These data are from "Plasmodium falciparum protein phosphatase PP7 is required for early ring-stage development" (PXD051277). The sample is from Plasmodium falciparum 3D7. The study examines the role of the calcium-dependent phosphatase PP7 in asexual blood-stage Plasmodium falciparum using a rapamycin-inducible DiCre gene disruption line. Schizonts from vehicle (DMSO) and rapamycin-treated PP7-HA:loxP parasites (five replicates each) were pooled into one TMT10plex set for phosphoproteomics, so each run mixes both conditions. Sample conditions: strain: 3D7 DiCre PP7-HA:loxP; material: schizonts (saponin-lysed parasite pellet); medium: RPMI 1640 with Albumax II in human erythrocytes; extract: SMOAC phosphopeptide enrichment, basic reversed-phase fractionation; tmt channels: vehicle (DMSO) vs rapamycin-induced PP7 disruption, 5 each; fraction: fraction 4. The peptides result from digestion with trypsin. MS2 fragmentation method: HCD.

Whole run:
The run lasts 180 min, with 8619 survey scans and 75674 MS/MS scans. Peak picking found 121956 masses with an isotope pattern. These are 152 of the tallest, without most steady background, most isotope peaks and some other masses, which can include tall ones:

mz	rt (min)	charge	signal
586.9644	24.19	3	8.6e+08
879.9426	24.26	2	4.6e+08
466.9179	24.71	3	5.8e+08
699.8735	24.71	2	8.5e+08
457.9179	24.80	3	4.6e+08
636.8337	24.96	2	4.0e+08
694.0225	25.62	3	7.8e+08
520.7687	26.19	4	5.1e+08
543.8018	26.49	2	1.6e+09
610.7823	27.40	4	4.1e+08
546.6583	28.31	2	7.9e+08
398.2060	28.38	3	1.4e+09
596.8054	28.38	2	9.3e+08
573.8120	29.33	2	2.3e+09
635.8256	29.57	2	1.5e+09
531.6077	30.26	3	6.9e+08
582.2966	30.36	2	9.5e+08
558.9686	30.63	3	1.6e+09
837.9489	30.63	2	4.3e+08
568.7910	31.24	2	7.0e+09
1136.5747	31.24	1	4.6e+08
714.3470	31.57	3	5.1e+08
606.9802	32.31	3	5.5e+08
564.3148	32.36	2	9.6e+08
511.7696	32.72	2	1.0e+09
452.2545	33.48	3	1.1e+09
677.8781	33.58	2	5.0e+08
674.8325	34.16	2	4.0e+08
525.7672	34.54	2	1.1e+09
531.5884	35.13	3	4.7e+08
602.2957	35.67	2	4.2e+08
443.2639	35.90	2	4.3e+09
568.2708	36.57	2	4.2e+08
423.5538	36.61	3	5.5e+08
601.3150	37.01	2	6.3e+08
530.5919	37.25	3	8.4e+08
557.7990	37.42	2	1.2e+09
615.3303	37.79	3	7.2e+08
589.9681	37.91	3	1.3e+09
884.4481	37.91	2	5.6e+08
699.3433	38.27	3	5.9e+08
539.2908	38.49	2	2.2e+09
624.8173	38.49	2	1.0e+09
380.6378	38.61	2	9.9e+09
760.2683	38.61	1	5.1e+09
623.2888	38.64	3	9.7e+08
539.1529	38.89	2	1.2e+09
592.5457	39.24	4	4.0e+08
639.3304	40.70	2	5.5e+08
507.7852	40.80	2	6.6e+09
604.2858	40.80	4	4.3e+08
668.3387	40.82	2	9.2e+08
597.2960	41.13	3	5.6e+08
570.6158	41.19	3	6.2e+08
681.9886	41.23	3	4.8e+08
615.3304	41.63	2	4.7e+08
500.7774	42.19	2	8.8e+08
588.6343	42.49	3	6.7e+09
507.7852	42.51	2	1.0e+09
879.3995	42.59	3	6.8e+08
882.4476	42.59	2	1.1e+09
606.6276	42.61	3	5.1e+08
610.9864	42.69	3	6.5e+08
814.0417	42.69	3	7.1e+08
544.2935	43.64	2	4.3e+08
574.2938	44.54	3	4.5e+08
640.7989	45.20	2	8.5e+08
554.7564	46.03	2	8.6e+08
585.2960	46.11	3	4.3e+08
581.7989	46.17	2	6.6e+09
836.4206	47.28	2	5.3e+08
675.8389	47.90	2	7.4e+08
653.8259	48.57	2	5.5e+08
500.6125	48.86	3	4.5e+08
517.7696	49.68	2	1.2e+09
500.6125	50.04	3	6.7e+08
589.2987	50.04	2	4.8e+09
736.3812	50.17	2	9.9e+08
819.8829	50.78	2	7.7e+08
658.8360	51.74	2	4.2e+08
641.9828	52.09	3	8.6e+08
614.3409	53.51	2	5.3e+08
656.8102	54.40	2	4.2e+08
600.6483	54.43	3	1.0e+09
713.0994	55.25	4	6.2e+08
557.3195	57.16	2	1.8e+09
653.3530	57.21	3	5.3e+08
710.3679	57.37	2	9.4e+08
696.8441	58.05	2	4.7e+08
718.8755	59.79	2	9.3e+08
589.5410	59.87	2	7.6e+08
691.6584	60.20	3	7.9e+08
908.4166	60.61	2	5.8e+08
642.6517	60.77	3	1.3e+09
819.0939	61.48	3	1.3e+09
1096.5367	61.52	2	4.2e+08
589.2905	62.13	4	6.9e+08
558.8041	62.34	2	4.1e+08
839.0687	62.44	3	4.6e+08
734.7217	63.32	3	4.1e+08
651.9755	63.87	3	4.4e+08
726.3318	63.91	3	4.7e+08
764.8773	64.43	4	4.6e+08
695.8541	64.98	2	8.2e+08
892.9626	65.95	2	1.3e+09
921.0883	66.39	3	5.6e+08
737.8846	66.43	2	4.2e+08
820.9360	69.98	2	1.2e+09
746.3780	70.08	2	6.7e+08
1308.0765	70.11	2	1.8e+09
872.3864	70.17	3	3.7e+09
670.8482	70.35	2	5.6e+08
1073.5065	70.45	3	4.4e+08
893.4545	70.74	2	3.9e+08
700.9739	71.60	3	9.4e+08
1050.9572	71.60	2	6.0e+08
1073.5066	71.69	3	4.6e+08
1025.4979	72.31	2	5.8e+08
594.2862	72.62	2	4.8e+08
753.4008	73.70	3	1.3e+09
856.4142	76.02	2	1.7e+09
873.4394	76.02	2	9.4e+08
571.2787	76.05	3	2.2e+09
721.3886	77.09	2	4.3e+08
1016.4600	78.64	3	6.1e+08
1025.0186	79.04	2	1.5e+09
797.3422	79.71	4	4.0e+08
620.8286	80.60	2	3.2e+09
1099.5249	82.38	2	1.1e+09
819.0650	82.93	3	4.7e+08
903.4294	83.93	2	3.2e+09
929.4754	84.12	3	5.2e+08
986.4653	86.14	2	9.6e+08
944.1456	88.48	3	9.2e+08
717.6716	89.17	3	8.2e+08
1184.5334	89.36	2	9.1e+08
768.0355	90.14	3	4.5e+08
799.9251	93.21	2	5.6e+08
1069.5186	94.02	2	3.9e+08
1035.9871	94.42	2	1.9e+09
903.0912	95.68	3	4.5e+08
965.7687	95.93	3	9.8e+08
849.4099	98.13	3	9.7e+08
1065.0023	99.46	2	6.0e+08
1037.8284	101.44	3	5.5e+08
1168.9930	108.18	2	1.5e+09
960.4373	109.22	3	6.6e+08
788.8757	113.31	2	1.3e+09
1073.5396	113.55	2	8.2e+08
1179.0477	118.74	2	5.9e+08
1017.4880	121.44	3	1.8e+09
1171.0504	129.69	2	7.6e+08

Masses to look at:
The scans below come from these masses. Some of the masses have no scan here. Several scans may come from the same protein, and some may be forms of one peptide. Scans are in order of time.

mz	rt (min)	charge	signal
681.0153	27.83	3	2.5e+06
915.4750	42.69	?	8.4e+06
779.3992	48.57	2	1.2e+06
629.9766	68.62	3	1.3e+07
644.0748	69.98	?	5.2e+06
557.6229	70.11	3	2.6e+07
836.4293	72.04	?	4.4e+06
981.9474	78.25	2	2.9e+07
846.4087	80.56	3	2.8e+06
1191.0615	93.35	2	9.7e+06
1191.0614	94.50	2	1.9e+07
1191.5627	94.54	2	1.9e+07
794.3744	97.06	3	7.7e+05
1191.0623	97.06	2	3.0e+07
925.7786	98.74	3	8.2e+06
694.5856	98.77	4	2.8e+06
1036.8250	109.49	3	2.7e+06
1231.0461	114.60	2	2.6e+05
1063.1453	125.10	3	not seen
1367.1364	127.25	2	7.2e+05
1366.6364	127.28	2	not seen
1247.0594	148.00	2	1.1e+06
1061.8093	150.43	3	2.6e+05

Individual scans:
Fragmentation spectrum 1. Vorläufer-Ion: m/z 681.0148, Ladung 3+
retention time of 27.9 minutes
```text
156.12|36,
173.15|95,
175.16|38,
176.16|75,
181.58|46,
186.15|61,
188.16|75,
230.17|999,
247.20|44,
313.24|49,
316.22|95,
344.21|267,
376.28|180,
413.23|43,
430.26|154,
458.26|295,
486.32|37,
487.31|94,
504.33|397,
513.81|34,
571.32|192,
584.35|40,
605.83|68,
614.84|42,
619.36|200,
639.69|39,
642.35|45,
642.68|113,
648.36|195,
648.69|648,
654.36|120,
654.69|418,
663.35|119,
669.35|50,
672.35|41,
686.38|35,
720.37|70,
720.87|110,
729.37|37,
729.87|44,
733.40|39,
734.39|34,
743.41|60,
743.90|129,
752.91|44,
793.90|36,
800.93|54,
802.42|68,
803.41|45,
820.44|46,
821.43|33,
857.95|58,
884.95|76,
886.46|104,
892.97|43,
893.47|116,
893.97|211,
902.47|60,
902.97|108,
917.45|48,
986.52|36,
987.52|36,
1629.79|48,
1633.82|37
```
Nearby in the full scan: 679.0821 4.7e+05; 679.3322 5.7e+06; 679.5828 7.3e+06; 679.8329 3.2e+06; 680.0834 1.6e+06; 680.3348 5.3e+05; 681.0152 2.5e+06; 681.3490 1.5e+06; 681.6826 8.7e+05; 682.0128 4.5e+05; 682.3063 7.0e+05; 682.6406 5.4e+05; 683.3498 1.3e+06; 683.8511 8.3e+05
Match: [TMT6plex]-NNPNK[TMT6plex]DS[Phospho]NDQK[TMT6plex]
Estimated confidence: firm, 99%
Ions assigned:
ion	m/z
y1	376.28
y2	504.33
y3	619.36
y4	733.40
b1	344.21
b2	458.26
b4	669.35
b5^2+	513.81
b6^2+	571.32
y2-H2O	486.32
y2-NH3	487.31
y5-H3PO4	802.42
y6-H3PO4	917.45
y9-H3PO4^2+	743.41
b7-H3PO4^2+	605.83
b9-H3PO4^2+	720.37
a1	316.22
a2	430.26
prec-H3PO4^3+	648.36
intact tag	230.17
b9-H3PO4^2+ isotope	720.87

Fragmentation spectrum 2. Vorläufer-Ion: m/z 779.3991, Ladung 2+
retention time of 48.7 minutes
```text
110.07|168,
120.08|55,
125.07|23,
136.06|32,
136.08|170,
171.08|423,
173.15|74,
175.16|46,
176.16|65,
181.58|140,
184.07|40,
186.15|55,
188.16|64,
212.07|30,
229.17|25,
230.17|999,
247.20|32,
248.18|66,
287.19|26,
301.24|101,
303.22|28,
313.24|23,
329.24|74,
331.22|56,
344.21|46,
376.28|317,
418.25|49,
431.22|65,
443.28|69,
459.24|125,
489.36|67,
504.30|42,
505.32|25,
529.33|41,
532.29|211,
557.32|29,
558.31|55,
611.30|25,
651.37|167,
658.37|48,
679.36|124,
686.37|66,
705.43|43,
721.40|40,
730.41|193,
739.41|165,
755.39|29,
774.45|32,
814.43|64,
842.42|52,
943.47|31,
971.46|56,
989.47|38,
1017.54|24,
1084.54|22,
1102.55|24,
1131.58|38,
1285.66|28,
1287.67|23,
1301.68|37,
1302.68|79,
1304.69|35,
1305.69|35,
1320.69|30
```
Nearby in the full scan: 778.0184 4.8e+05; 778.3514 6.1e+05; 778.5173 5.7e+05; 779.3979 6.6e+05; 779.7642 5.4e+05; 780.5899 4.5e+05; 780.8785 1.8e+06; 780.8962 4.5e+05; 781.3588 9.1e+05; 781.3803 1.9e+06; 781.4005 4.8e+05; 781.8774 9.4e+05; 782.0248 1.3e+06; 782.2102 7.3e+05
Match: [TMT6plex]-VNNES[Phospho]SEIK[TMT6plex]
Estimated confidence: good, 95%
Ions assigned:
ion	m/z
y1	376.28
y2	489.36
y4	705.43
b1	329.24
b2	443.28
b3	557.32
b4	686.37
y4-H2O^2+	344.21
y5-H3PO4	774.45
y7-H3PO4	1017.54
y8-H3PO4	1131.58
b5-H3PO4	755.39
b6-H3PO4	842.42
b7-H3PO4	971.46
b8-H3PO4	1084.54
a1	301.24
a3	529.33
a4	658.37
prec-H3PO4^2+	730.41
intact tag	230.17

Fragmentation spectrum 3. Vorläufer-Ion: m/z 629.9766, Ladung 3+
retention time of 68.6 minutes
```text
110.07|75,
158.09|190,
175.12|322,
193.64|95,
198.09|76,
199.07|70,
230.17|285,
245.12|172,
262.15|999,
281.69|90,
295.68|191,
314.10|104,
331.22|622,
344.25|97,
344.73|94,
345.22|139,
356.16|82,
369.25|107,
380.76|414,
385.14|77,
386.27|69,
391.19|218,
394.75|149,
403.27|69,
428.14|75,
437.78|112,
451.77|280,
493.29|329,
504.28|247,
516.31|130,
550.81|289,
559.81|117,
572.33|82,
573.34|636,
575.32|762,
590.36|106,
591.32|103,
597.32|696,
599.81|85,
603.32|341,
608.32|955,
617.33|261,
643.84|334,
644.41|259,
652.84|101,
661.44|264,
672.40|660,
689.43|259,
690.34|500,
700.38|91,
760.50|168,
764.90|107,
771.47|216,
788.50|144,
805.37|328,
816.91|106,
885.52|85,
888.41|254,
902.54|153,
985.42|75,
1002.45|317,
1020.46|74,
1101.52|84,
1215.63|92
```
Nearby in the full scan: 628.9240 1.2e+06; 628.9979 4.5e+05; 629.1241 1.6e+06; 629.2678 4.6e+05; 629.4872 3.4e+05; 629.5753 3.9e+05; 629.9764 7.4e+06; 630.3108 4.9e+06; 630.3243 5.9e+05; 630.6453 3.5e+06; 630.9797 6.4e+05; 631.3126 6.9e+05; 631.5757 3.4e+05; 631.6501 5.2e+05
Match: [TMT6plex]-RFGVVNT[Phospho]DDALESR
Estimated confidence: firm, 99%
Ions assigned:
ion	m/z
y1	175.12
y2	262.15
y3	391.19
y4	504.28
y5	575.32
y6	690.34
y7	805.37
b1	386.27
b1^2+	193.64
b3	590.36
b3^2+	295.68
b4	689.43
b4^2+	345.22
b5	788.50
b5^2+	394.75
b6	902.54
b6^2+	451.77
y1-NH3	158.09
y2-NH3	245.12
y8-H3PO4	888.41
y9-H3PO4	1002.45
y10-H3PO4	1101.52
b2-NH3	516.31
b3-NH3	573.34
b4-NH3	672.40
b5-NH3	771.47
b6-NH3	885.52
b7-H3PO4^2+	493.29
b8-H3PO4^2+	550.81
b9-H3PO4	1215.63
b9-H3PO4^2+	608.32
b10-H3PO4^2+	643.84
b11-H3PO4^2+	700.38
b12-H3PO4^2+	764.90
a4	661.44
a5	760.50
prec-H3PO4^3+	597.32
intact tag	230.17

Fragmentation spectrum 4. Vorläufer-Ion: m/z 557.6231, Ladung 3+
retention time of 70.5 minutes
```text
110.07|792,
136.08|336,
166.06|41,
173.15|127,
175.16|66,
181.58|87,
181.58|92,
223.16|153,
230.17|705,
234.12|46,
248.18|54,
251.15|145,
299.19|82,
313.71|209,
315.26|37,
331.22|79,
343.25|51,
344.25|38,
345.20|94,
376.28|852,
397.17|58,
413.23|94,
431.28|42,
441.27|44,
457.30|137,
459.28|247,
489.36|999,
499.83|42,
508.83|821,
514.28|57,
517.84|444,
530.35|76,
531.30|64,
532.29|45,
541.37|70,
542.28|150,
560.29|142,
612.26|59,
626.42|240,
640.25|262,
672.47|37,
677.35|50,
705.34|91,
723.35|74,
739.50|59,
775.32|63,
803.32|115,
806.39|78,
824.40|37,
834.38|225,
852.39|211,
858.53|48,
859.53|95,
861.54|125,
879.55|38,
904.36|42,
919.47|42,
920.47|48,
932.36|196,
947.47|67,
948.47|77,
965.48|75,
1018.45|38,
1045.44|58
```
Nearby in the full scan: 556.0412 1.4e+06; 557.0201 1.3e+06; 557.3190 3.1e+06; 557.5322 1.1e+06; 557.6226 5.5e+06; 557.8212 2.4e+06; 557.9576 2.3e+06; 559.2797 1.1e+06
Match: [TMT6plex]-S[Phospho]NEYELHLK[TMT6plex]
Estimated confidence: firm, 99%
Ions assigned:
ion	m/z
y1	376.28
y2	489.36
y3	626.42
y3^2+	313.71
y4	739.50
b1	397.17
b3	640.25
b4	803.32
b5	932.36
b6	1045.44
b2-H3PO4	413.23
b3-H3PO4	542.28
b4-H3PO4	705.34
b5-H3PO4	834.38
b6-H3PO4	947.47
a3	612.26
a4	775.32
a5	904.36
LH-CO internal	223.16
LH internal	251.15
imm H	110.07
imm Y	136.08
intact tag	230.17
b6-H3PO4 isotope	948.47

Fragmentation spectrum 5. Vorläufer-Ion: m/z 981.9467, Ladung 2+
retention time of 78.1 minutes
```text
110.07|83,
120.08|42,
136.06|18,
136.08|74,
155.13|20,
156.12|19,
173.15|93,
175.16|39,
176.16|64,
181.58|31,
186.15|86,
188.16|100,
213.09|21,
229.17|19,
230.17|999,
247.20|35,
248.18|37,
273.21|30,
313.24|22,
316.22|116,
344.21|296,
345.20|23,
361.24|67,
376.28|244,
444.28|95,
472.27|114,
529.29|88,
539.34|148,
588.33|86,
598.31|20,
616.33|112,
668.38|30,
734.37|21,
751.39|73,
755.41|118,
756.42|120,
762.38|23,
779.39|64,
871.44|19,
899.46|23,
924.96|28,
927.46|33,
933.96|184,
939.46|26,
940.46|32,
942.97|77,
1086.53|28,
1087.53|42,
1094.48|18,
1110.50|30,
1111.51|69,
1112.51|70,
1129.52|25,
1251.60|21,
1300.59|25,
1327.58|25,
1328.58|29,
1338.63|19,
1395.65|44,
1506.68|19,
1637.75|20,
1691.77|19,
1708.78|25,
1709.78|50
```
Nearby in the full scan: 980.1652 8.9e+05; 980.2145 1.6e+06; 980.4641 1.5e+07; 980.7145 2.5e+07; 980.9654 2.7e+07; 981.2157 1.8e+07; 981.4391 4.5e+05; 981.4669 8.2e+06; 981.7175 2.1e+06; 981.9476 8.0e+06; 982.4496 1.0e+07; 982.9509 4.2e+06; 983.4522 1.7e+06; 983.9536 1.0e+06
Match: [TMT6plex]-NQGSYFS[Phospho]DSEYK[TMT6plex]
Estimated confidence: firm, 98%
Ions assigned:
ion	m/z
y1	376.28
y2	539.34
y3	668.38
y4	755.41
b1	344.21
b2	472.27
b3	529.29
b4	616.33
b5	779.39
y6-H3PO4	939.46
y7-H3PO4	1086.53
b4-H2O	598.31
b8-H3PO4	1110.50
a1	316.22
a2	444.28
a4	588.33
a5	751.39
imm F	120.08
imm Y	136.08
intact tag	230.17

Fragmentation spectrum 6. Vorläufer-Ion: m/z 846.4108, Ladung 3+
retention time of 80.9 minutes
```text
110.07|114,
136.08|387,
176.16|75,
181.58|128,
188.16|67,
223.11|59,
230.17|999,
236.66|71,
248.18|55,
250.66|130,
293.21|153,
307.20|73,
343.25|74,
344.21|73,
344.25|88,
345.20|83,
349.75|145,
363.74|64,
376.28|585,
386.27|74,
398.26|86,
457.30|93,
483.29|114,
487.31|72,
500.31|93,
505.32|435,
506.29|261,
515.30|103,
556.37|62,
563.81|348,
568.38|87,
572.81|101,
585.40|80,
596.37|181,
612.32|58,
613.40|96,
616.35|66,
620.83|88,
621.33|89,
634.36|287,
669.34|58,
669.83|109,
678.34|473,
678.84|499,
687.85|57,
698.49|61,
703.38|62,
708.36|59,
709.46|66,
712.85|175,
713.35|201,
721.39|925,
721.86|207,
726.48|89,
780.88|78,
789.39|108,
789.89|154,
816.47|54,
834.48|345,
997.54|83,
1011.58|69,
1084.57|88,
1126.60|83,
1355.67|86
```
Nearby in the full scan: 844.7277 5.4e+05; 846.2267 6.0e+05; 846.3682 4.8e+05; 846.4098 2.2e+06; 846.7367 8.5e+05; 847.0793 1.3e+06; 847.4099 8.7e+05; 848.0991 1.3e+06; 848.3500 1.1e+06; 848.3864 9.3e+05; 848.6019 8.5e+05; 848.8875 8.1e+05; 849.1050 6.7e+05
Match: [TMT6plex]-RNIIS[Phospho]TDDNDSYLSEEK[TMT6plex]
Estimated confidence: good, 95%
Alternative assignments: [TMT6plex]-RNIIST[Phospho]DDNDSYLSEEK[TMT6plex] (speculative, 5%)
Ions assigned, assuming the first:
ion	m/z
y1	376.28
y2	505.32
y3	634.36
y4	721.39
y5	834.48
y6	997.54
y7	1084.57
b1	386.27
b2	500.31
b2^2+	250.66
b3	613.40
b3^2+	307.20
b4	726.48
b4^2+	363.74
y2-H2O	487.31
y3-H2O	616.35
y4-H2O	703.38
y5-H2O	816.47
b2-NH3	483.29
b3-NH3	596.37
b4-NH3	709.46
b5-H3PO4^2+	398.26
b7-H3PO4	1011.58
b7-H3PO4^2+	506.29
b8-H3PO4	1126.60
b8-H3PO4^2+	563.81
b9-H3PO4^2+	620.83
b10-H3PO4	1355.67
b10-H3PO4^2+	678.34
b11-H3PO4^2+	721.86
a3	585.40
a4	698.49
imm Y	136.08
intact tag	230.17
b9-H3PO4^2+ isotope	621.33
b10-H3PO4^2+ isotope	678.84

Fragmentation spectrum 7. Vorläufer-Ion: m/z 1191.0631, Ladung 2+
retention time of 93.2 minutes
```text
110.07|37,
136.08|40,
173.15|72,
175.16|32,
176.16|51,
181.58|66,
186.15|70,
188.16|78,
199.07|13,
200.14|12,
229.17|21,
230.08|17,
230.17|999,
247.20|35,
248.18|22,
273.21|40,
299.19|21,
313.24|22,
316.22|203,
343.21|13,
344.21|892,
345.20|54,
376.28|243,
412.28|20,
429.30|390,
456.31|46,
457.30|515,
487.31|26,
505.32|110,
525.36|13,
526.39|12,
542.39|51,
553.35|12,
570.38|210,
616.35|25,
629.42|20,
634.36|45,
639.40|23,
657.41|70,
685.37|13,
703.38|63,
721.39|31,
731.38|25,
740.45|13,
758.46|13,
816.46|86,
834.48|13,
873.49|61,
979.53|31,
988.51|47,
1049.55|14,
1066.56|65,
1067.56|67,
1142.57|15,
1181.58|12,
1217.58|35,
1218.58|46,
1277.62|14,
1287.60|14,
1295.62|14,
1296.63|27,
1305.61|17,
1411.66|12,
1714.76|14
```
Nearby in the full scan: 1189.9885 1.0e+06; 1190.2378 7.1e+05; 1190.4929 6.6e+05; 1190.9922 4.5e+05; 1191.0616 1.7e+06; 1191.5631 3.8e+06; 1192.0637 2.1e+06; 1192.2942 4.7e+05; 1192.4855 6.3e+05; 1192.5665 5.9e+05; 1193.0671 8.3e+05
Compared with scan 6, the neutral mass is about 156.10 Da lighter. The peaks in common include that scan's y1, y2, y3, y4 and y5. Shifted by that mass: scan 6's b2 to 344.21 (b1 here), b3 to 457.30 (b2 here), b4 to 570.38 (b3 here).
Match: [TMT6plex]-NIISTDDNDS[Phospho]YLSEEK[TMT6plex]
Estimated confidence: fair, 65%
Alternative assignments: [TMT6plex]-NIISTDDNDSYLS[Phospho]EEK[TMT6plex] (speculative, 30%)
Ions assigned, assuming the first:
ion	m/z
y1	376.28
y2	505.32
y3	634.36
y4	721.39
y5	834.48
b1	344.21
b2	457.30
b3	570.38
b4	657.41
b5	758.46
b6	873.49
b7	988.51
b9	1217.58
y2-H2O	487.31
y3-H2O	616.35
y4-H2O	703.38
y5-H2O	816.46
y6-H2O	979.53
y7-H3PO4	1066.56
y8-H3PO4	1181.58
y9-H3PO4	1295.62
b3-NH3	553.35
b4-H2O	639.40
b5-H2O	740.45
a1	316.22
a2	429.30
a3	542.39
a4	629.42
DN internal	230.08
imm Y	136.08
intact tag	230.17
y7-H3PO4 isotope	1067.56
b9 isotope	1218.58

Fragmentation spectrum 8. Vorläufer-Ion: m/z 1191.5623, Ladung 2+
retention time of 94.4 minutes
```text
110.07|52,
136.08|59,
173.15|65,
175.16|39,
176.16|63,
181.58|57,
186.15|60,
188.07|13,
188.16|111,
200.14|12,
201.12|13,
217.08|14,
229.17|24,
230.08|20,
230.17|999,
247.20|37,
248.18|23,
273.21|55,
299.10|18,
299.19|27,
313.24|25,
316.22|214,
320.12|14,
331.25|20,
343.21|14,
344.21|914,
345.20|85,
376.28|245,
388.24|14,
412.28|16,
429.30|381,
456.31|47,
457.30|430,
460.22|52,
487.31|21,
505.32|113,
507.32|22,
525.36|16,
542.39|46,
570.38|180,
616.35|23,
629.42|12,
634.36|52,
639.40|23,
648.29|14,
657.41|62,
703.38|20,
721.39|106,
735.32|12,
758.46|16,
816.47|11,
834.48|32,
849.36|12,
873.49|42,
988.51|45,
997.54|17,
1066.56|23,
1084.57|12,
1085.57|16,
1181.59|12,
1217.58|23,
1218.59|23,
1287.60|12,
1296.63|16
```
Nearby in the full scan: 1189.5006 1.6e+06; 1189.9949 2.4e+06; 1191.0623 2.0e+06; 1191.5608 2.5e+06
Match: [TMT6plex]-NIISTDDNDS[Phospho]YLSEEK[TMT6plex] at M+1
Estimated confidence: firm, 98%
Ions assigned:
ion	m/z
y1	376.28
y2	505.32
y3	634.36
y4	721.39
y5	834.48
y6	997.54
b1	344.21
b2	457.30
b3	570.38
b4	657.41
b5	758.46
b6	873.49
b7	988.51
b9	1217.58
y2-H2O	487.31
y3-H2O	616.35
y4-H2O	703.38
y5-H2O	816.47
y7-H3PO4	1066.56
y8-H3PO4	1181.59
b4-H2O	639.40
a1	316.22
a2	429.30
a3	542.39
a4	629.42
IS internal	201.12
TD internal	217.08
DN internal	230.08
imm Y	136.08
intact tag	230.17
b9 isotope	1218.59

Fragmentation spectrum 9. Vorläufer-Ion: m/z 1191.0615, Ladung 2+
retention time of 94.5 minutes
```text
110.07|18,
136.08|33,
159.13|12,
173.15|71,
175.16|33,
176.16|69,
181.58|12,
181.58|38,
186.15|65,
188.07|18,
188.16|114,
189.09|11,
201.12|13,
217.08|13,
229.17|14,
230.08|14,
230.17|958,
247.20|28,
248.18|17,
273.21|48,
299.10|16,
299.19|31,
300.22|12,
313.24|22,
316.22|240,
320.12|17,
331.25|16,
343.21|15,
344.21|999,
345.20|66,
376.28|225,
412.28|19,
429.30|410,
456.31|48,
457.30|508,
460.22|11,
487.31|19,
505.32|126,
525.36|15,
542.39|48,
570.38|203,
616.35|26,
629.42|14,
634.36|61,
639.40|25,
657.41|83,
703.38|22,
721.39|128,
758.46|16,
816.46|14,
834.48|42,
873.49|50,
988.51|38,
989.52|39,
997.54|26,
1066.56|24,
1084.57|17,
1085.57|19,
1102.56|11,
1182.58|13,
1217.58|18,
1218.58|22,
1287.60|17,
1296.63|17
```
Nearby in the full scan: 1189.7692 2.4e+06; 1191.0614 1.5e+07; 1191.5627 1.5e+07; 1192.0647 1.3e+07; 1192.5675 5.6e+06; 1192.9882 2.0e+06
Against scan 6, the neutral mass is about 156.10 Da lighter. The peaks in common include that scan's y1, y2, y3, y4, y5 and y6. Shifted by that mass: that scan's b2 to 344.21 (b1 here), b3 to 457.30 (b2 here), b4 to 570.38 (b3 here).
Match: [TMT6plex]-NIISTDDNDS[Phospho]YLSEEK[TMT6plex]
Estimated confidence: firm, 99%
Ions assigned:
ion	m/z
y1	376.28
y2	505.32
y3	634.36
y4	721.39
y5	834.48
y6	997.54
b1	344.21
b2	457.30
b3	570.38
b4	657.41
b5	758.46
b6	873.49
b7	988.51
b8	1102.56
b9	1217.58
y2-H2O	487.31
y3-H2O	616.35
y4-H2O	703.38
y5-H2O	816.46
y7-H3PO4	1066.56
b4-H2O	639.40
a1	316.22
a2	429.30
a3	542.39
a4	629.42
ST internal	189.09
IS internal	201.12
TD internal	217.08
DN internal	230.08
imm Y	136.08
intact tag	230.17
b7 isotope	989.52
b9 isotope	1218.58

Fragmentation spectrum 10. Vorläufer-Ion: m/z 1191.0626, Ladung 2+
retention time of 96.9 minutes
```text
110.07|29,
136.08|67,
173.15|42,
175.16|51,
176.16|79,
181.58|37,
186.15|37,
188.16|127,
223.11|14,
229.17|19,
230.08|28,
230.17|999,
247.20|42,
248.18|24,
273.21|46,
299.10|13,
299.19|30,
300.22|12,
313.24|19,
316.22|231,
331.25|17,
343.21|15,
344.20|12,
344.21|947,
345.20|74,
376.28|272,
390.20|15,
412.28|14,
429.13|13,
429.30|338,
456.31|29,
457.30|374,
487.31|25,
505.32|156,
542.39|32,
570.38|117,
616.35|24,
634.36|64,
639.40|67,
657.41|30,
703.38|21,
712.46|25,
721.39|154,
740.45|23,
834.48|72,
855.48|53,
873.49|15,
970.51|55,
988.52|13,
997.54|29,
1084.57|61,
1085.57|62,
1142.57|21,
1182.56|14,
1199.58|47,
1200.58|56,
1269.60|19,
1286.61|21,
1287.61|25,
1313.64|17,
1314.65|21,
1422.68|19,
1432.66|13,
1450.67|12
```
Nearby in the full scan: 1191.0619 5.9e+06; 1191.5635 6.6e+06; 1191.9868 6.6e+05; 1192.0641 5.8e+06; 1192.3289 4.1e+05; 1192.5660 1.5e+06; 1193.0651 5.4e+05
Same precursor as scan 9, but 2 min later. A modification may sit on another residue here, which would move the fragments between the two sites. Recurring here: scan 9's b3, b4, y1, y2, y3, y4, y5 and y6.
Match: [TMT6plex]-NIIST[Phospho]DDNDSYLSEEK[TMT6plex]
Estimated confidence: good, 85%
Alternative assignments: [TMT6plex]-NIIS[Phospho]TDDNDSYLSEEK[TMT6plex] (speculative, 10%)
Ions assigned, assuming the first:
ion	m/z
y1	376.28
y2	505.32
y3	634.36
y4	721.39
y5	834.48
y6	997.54
y7	1084.57
y9	1313.64
b1	344.21
b2	457.30
b3	570.38
b4	657.41
y2-H2O	487.31
y3-H2O	616.35
y4-H2O	703.38
b4-H2O	639.40
b5-H3PO4	740.45
b6-H3PO4	855.48
b7-H3PO4	970.51
b10-H3PO4	1286.61
a1	316.22
a2	429.30
a3	542.39
DN internal	230.08
imm Y	136.08
intact tag	230.17
y7 isotope	1085.57
b10-H3PO4 isotope	1287.61
y9 isotope	1314.65

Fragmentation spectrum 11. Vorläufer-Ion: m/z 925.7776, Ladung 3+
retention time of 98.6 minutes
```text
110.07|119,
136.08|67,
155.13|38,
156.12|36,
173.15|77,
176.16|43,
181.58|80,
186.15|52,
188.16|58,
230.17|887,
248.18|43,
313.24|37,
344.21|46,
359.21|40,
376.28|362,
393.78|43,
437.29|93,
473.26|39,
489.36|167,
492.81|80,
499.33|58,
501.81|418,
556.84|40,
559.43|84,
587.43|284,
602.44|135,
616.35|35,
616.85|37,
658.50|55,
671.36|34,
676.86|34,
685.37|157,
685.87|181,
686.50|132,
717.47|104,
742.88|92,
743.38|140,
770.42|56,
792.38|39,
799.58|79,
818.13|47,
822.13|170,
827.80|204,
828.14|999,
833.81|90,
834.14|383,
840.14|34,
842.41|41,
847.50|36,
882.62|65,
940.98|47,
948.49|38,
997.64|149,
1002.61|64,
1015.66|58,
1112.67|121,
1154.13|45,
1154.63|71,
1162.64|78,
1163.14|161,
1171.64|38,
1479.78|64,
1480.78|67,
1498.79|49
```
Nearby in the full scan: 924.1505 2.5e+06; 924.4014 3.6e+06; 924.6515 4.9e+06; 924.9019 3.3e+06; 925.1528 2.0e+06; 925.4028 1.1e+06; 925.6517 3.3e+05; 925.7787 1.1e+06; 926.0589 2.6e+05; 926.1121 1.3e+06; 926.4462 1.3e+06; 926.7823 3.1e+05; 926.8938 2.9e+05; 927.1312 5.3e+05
Match: [TMT6plex]-K[TMT6plex]VIT[Phospho]DDS[Phospho]S[Phospho]NDERDILK[TMT6plex]
Estimated confidence: firm, 98%
Ions assigned:
ion	m/z
y1	376.28
y2	489.36
y3	602.44
y4	717.47
y5^2+	437.29
y6	1002.61
y6^2+	501.81
y8^2+	616.35
b1	587.43
b2	686.50
b3	799.58
y6-H2O^2+	492.81
b4-H3PO4	882.62
b5-H3PO4	997.64
b5-H3PO4^2+	499.33
b6-H3PO4	1112.67
b6-H3PO4^2+	556.84
a1	559.43
a2	658.50
intact tag	230.17
y8^2+ isotope	616.85

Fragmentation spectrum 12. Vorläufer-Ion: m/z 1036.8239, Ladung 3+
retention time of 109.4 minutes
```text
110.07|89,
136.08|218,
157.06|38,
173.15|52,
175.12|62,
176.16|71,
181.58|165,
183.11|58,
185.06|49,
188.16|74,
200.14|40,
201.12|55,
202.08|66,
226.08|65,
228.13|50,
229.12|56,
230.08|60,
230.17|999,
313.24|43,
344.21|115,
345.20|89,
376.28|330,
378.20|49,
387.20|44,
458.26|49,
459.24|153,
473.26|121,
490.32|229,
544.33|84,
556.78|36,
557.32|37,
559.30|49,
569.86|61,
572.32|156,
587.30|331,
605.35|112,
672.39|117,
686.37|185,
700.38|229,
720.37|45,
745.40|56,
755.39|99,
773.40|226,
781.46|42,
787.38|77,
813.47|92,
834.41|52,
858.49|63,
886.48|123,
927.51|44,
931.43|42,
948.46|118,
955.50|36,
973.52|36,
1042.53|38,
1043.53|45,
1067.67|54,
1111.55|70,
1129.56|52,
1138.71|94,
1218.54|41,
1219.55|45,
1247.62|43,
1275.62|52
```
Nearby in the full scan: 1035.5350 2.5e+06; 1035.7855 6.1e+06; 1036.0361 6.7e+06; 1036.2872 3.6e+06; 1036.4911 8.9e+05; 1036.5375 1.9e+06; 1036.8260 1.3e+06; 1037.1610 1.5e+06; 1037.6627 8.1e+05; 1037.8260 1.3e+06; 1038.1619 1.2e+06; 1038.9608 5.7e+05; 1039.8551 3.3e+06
Match: [TMT6plex]-DNINSLSS[Phospho]SYILDNSNINNDDNK[TMT6plex] at M+1
Estimated confidence: speculative, 35%
Alternative assignments: [TMT6plex]-DNINSLSSS[Phospho]YILDNSNINNDDNK[TMT6plex] at M+1 (speculative, 30%); [TMT6plex]-DNINSLSSSY[Phospho]ILDNSNINNDDNK[TMT6plex] at M+1 (speculative, 15%); [TMT6plex]-DNINSLSSSYILDNS[Phospho]NINNDDNK[TMT6plex] at M+1 (speculative, 10%)
Ions assigned, assuming the first:
ion	m/z
y1	376.28
y2	490.32
y3	605.35
y4	720.37
y5	834.41
y6	948.46
b1	345.20
b2	459.24
b3	572.32
b4	686.37
b5	773.40
b6	886.48
b7	973.52
y6-NH3	931.43
y7-H2O	1043.53
b5-H2O	755.39
b7-H2O	955.50
b8-H3PO4	1042.53
b9-H3PO4	1129.56
a3	544.33
a5	745.40
a6	858.49
imm Y	136.08
intact tag	230.17

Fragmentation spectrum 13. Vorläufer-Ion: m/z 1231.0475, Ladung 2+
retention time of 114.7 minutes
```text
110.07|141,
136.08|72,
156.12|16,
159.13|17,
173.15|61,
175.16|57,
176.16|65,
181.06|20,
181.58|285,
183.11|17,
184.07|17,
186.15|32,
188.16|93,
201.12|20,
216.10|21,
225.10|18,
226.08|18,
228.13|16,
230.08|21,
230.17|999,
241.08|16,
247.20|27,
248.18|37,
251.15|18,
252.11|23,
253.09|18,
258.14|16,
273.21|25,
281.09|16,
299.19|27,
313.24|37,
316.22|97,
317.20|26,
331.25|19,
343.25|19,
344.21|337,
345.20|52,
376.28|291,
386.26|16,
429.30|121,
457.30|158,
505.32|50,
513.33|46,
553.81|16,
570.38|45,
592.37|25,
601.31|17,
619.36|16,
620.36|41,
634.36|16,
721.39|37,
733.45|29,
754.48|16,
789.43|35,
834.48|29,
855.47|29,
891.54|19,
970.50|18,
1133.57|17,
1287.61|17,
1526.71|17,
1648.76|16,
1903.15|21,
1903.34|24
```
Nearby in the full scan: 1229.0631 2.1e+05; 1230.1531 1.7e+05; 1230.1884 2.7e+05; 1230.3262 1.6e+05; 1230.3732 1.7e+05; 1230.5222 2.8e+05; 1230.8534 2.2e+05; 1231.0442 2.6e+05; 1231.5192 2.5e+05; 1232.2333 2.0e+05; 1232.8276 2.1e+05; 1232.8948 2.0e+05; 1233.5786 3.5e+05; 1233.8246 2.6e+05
Compared with scan 10, this peptide measures about 79.97 Da heavier. The peaks in common include that scan's b1, b2, b3, y1, y2, y3, y4 and y5.
Match: [TMT6plex]-NIIS[Phospho]TDDNDS[Phospho]YLSEEK[TMT6plex]
Estimated confidence: tentative, 50%
Alternative assignments: [TMT6plex]-NIIST[Phospho]DDNDS[Phospho]YLSEEK[TMT6plex] (speculative, 35%); [TMT6plex]-NIIS[Phospho]TDDNDSY[Phospho]LSEEK[TMT6plex] (speculative, 5%); [TMT6plex]-NIIST[Phospho]DDNDSY[Phospho]LSEEK[TMT6plex] (speculative, 5%)
Ions assigned, assuming the first:
ion	m/z
y1	376.28
y2	505.32
y3	634.36
y4	721.39
y5	834.48
b1	344.21
b2	457.30
b3	570.38
b6-H3PO4	855.47
b7-H3PO4	970.50
a1	316.22
a2	429.30
imm Y	136.08
intact tag	230.17

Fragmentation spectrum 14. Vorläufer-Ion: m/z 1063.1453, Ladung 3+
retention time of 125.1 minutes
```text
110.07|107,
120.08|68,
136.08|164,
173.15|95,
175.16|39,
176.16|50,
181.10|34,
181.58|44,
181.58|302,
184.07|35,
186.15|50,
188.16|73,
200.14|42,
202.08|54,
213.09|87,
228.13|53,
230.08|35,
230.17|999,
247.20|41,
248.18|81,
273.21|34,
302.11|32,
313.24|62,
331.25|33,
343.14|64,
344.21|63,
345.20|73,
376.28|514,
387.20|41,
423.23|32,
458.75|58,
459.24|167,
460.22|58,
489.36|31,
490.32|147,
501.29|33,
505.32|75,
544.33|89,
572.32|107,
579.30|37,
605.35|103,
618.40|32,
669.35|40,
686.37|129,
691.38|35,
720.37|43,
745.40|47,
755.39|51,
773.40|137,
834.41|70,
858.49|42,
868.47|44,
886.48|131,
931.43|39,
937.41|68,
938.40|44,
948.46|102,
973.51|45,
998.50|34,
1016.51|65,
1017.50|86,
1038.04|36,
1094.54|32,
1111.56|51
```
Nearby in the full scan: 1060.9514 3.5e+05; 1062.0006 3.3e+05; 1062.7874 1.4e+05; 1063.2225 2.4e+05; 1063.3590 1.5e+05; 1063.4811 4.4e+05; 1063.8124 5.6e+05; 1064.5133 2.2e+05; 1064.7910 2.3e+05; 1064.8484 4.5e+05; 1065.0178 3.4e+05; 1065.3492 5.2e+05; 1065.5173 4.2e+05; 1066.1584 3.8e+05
Match: [TMT6plex]-DNINSLSS[Phospho]SYILDNS[Phospho]NINNDDNK[TMT6plex]
Estimated confidence: speculative, 25%
Alternative assignments: [TMT6plex]-DNINSLSSS[Phospho]YILDNS[Phospho]NINNDDNK[TMT6plex] (speculative, 15%); [TMT6plex]-DNINSLSS[Phospho]S[Phospho]YILDNSNINNDDNK[TMT6plex] (speculative, 15%); [TMT6plex]-DNINSLSS[Phospho]SY[Phospho]ILDNSNINNDDNK[TMT6plex] (speculative, 15%)
Ions assigned, assuming the first:
ion	m/z
y1	376.28
y2	490.32
y3	605.35
y4	720.37
y5	834.41
y6	948.46
b1	345.20
b2	459.24
b3	572.32
b4	686.37
b5	773.40
b6	886.48
b7	973.51
y6-NH3	931.43
b5-H2O	755.39
b6-H2O	868.47
a3	544.33
a5	745.40
a6	858.49
imm Y	136.08
intact tag	230.17

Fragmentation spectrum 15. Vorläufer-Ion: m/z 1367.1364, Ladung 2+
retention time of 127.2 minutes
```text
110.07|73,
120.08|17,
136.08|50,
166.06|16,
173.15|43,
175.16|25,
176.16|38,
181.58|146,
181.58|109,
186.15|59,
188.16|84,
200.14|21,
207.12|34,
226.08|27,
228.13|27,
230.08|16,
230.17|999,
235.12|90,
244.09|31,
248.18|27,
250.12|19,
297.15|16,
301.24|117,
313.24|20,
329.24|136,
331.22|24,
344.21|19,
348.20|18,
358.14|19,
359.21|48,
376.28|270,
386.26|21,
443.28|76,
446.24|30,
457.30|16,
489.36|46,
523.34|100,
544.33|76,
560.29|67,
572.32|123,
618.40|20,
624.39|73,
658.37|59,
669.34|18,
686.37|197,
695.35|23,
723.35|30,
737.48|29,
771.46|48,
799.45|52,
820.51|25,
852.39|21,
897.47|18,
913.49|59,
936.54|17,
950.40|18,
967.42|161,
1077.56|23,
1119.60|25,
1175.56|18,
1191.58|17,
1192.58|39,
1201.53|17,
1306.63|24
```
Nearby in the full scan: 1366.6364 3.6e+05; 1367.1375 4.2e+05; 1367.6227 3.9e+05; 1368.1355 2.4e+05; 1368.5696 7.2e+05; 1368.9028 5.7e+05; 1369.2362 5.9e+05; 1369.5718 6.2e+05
Match: [TMT6plex]-VNENINYDNIS[Phospho]NDT[Phospho]LTFK[TMT6plex] at M+1
Estimated confidence: good, 95%
Ions assigned:
ion	m/z
y1	376.28
y2	523.34
y3	624.39
y4	737.48
y13^2+	967.42
b1	329.24
b2	443.28
b3	572.32
b4	686.37
b5	799.45
b6	913.49
b8	1191.58
y5-H3PO4	820.51
b4-NH3	669.34
a1	301.24
a3	544.33
a4	658.37
a5	771.46
NEN internal	358.14
imm F	120.08
imm Y	136.08
intact tag	230.17
b8 isotope	1192.58

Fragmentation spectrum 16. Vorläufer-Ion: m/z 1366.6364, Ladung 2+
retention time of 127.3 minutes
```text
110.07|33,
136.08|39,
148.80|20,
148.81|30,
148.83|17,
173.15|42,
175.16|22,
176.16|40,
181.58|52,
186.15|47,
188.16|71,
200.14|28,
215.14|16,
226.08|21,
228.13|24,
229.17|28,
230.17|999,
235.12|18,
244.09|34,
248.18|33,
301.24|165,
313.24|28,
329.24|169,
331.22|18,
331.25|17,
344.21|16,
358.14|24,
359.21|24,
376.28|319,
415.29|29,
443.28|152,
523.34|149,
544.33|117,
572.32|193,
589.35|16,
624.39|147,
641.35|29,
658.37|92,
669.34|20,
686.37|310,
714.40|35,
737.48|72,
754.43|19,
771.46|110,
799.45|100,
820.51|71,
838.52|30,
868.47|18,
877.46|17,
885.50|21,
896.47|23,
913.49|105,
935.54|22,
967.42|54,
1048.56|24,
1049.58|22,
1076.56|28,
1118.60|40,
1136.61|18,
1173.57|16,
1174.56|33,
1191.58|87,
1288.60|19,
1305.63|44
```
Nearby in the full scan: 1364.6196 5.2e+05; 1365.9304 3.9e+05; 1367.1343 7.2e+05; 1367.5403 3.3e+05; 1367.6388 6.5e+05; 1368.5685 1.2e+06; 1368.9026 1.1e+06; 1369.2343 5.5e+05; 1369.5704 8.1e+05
Match: [TMT6plex]-VNENINYDNIS[Phospho]NDT[Phospho]LTFK[TMT6plex]
Estimated confidence: firm, 99%
Ions assigned:
ion	m/z
y1	376.28
y2	523.34
y3	624.39
y4	737.48
y13^2+	967.42
b1	329.24
b2	443.28
b3	572.32
b4	686.37
b5	799.45
b6	913.49
b7	1076.56
b8	1191.58
b9	1305.63
y5-H3PO4	820.51
y6-H3PO4	935.54
y7-H3PO4	1049.58
b4-NH3	669.34
b6-NH3	896.47
b8-H2O	1173.57
b8-NH3	1174.56
b9-NH3	1288.60
a1	301.24
a2	415.29
a3	544.33
a4	658.37
a5	771.46
a6	885.50
a7	1048.56
NI-CO internal	200.14
LT internal	215.14
NE-H2O internal	226.08
NI internal	228.13
NE internal	244.09
NEN internal	358.14
imm Y	136.08
intact tag	230.17

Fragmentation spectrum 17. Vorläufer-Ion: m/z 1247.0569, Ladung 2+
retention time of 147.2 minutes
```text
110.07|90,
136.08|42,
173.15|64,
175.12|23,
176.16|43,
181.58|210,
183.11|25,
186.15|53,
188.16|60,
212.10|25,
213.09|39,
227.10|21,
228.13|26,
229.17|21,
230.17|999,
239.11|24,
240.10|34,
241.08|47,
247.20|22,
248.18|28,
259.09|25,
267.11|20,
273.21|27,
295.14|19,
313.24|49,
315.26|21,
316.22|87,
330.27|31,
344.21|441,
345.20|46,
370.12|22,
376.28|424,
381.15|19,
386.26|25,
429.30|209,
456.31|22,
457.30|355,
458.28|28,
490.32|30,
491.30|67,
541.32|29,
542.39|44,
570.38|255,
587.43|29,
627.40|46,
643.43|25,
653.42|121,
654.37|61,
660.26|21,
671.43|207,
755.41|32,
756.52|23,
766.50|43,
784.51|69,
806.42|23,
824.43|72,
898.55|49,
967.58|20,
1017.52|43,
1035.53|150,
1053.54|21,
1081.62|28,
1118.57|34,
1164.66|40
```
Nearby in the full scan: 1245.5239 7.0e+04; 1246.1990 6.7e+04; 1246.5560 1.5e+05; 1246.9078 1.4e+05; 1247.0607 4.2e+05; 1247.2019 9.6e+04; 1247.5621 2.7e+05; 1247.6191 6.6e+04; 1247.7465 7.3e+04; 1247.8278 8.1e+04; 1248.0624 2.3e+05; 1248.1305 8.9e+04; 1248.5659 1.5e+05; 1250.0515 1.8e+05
Match: [TMT6plex]-NILTINS[Phospho]NT[Phospho]PNS[Phospho]TYDK[TMT6plex]
Estimated confidence: good, 95%
Ions assigned:
ion	m/z
y1	376.28
y2	491.30
y3	654.37
y4	755.41
b1	344.21
b2	457.30
b3	570.38
b4	671.43
b5	784.51
b6	898.55
y5-H3PO4	824.43
y7-H3PO4	1035.53
b4-H2O	653.42
b5-H2O	766.50
b7-H3PO4	967.58
b8-H3PO4	1081.62
a1	316.22
a2	429.30
a3	542.39
a4	643.43
a5	756.52
PN internal	212.10
IN internal	228.13
imm Y	136.08
intact tag	230.17

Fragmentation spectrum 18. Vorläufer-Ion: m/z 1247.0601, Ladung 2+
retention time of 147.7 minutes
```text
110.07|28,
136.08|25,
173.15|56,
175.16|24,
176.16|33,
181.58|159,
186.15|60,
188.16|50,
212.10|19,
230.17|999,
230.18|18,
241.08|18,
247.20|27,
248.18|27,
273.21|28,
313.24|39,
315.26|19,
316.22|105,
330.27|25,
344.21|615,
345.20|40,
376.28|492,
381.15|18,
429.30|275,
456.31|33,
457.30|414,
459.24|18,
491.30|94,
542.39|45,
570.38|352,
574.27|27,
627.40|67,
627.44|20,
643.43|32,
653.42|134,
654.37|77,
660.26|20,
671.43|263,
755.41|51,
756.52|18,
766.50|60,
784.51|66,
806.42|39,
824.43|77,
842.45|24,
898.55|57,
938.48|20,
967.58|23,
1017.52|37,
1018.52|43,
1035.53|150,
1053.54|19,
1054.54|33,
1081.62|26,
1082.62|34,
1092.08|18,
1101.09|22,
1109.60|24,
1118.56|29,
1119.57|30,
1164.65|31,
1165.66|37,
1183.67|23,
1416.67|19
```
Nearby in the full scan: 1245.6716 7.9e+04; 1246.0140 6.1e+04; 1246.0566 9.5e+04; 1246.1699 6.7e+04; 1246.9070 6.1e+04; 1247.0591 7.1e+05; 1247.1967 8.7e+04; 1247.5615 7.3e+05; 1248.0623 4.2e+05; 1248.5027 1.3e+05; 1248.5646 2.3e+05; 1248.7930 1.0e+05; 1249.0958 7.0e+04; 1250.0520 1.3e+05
The same precursor as scan 17. The peaks in common include scan 17's b3, b4, b5, b6, y1, y2, y3 and y4.
Match: [TMT6plex]-NILTINS[Phospho]NT[Phospho]PNS[Phospho]TYDK[TMT6plex]
Estimated confidence: firm, 98%
Ions assigned:
ion	m/z
y1	376.28
y2	491.30
y3	654.37
y4	755.41
b1	344.21
b2	457.30
b3	570.38
b4	671.43
b5	784.51
b6	898.55
y5-H3PO4	824.43
y6-H3PO4	938.48
y7-H3PO4	1035.53
b4-H2O	653.42
b5-H2O	766.50
b7-H3PO4	967.58
b8-H3PO4	1081.62
a1	316.22
a2	429.30
a3	542.39
a4	643.43
a5	756.52
PN internal	212.10
imm Y	136.08
intact tag	230.17
b8-H3PO4 isotope	1082.62

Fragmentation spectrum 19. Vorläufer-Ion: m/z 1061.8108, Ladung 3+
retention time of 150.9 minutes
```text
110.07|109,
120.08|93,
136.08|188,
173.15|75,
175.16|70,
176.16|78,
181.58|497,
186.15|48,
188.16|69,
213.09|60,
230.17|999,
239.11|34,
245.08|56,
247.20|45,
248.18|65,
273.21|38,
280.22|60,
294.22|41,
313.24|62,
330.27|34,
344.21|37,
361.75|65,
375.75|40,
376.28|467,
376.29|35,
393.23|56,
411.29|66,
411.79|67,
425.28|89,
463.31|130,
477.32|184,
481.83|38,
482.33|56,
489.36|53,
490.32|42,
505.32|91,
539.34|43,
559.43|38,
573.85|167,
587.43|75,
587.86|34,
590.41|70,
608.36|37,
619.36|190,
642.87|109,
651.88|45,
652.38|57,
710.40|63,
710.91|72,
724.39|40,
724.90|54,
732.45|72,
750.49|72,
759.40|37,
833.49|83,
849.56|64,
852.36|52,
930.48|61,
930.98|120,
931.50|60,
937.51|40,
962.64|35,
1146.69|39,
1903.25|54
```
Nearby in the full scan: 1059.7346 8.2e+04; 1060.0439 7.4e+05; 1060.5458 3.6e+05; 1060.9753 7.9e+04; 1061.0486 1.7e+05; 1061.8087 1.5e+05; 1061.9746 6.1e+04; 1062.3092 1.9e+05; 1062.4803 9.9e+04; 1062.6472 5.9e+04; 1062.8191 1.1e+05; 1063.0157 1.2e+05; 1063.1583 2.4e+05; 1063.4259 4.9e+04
Match: [TMT6plex]-K[TMT6plex]YVLS[Phospho]DS[Phospho]SY[Phospho]IS[Phospho]DDVTLNEK[TMT6plex]
Estimated confidence: speculative, 30%
Alternative assignments: [TMT6plex]-K[TMT6plex]YVLS[Phospho]DSS[Phospho]Y[Phospho]IS[Phospho]DDVTLNEK[TMT6plex] (speculative, 30%); [TMT6plex]-K[TMT6plex]YVLS[Phospho]DS[Phospho]S[Phospho]YIS[Phospho]DDVTLNEK[TMT6plex] (speculative, 25%); [TMT6plex]-K[TMT6plex]YVLS[Phospho]DS[Phospho]S[Phospho]Y[Phospho]ISDDVTLNEK[TMT6plex] (speculative, 15%)
Ions assigned, assuming the first:
ion	m/z
y1	376.28
y2	505.32
y3	619.36
y4	732.45
y5	833.49
b1	587.43
b1^2+	294.22
b2	750.49
b2^2+	375.75
b3	849.56
b3^2+	425.28
b4	962.64
b4^2+	481.83
b6-H3PO4	1146.69
b6-H3PO4^2+	573.85
a1	559.43
imm Y	136.08
intact tag	230.17

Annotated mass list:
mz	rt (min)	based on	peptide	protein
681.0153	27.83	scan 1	[TMT6plex]-NNPNK[TMT6plex]DS[Phospho]NDQK[TMT6plex]	SAP domain-containing protein, putative (C0H535)
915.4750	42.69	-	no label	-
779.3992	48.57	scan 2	[TMT6plex]-VNNES[Phospho]SEIK[TMT6plex]	DUF4211 domain-containing protein (A0A5K1K8N6)
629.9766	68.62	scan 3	[TMT6plex]-RFGVVNT[Phospho]DDALESR	SAP domain-containing protein, putative (C0H535)
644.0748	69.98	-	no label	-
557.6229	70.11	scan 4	[TMT6plex]-S[Phospho]NEYELHLK[TMT6plex]	DUF4211 domain-containing protein (A0A5K1K8N6)
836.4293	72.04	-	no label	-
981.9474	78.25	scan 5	[TMT6plex]-NQGSYFS[Phospho]DSEYK[TMT6plex]	DUF4211 domain-containing protein (A0A5K1K8N6)
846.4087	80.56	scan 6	[TMT6plex]-RNIIS[Phospho]TDDNDSYLSEEK[TMT6plex] (site uncertain)	SAP domain-containing protein, putative (C0H535)
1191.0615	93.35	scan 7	[TMT6plex]-NIISTDDNDS[Phospho]YLSEEK[TMT6plex] (site uncertain)	SAP domain-containing protein, putative (C0H535)
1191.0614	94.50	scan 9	[TMT6plex]-NIISTDDNDS[Phospho]YLSEEK[TMT6plex]	SAP domain-containing protein, putative (C0H535)
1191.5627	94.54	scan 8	[TMT6plex]-NIISTDDNDS[Phospho]YLSEEK[TMT6plex] at M+1	SAP domain-containing protein, putative (C0H535)
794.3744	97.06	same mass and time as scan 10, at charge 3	[TMT6plex]-NIIST[Phospho]DDNDSYLSEEK[TMT6plex] (site uncertain)	SAP domain-containing protein, putative (C0H535)
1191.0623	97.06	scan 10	[TMT6plex]-NIIST[Phospho]DDNDSYLSEEK[TMT6plex] (site uncertain)	SAP domain-containing protein, putative (C0H535)
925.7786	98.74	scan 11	[TMT6plex]-K[TMT6plex]VIT[Phospho]DDS[Phospho]S[Phospho]NDERDILK[TMT6plex]	DUF4211 domain-containing protein (A0A5K1K8N6)
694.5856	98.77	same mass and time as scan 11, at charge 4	[TMT6plex]-K[TMT6plex]VIT[Phospho]DDS[Phospho]S[Phospho]NDERDILK[TMT6plex]	DUF4211 domain-containing protein (A0A5K1K8N6)
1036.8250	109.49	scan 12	[TMT6plex]-DNINSLSS[Phospho]SYILDNSNINNDDNK[TMT6plex] at M+1 (site uncertain)	SAP domain-containing protein, putative (C0H535)
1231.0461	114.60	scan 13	[TMT6plex]-NIIS[Phospho]TDDNDS[Phospho]YLSEEK[TMT6plex] (site uncertain)	SAP domain-containing protein, putative (C0H535)
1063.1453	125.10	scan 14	[TMT6plex]-DNINSLSS[Phospho]SYILDNS[Phospho]NINNDDNK[TMT6plex] (only a guess)	SAP domain-containing protein, putative (C0H535), if the peptide is right
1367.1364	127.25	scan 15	[TMT6plex]-VNENINYDNIS[Phospho]NDT[Phospho]LTFK[TMT6plex] at M+1	DUF4211 domain-containing protein (A0A5K1K8N6)
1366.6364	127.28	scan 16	[TMT6plex]-VNENINYDNIS[Phospho]NDT[Phospho]LTFK[TMT6plex]	DUF4211 domain-containing protein (A0A5K1K8N6)
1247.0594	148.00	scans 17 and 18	[TMT6plex]-NILTINS[Phospho]NT[Phospho]PNS[Phospho]TYDK[TMT6plex]	SAP domain-containing protein, putative (C0H535)
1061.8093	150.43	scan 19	[TMT6plex]-K[TMT6plex]YVLS[Phospho]DS[Phospho]SY[Phospho]IS[Phospho]DDVTLNEK[TMT6plex] (site uncertain)	DUF4211 domain-containing protein (A0A5K1K8N6)

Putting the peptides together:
- Scans 1, 3, 6, 7, 8, 9, 10, 12, 13, 17 and 18: 6 peptides of SAP domain-containing protein, putative (PF3D7_0912500, C0H535). These scans cover residues 41-63, 131-146, 155-165, 188-204 and 212-225 of its 288 residues. Scan 14 may belong here too.
- Scans 2, 4, 5, 11, 15, 16 and 19: 6 peptides of DUF4211 domain-containing protein (PF3D7_1357400, A0A5K1K8N6). These scans cover residues 69-77, 212-227, 295-312, 397-408, 415-423 and 600-618 of its 1179 residues.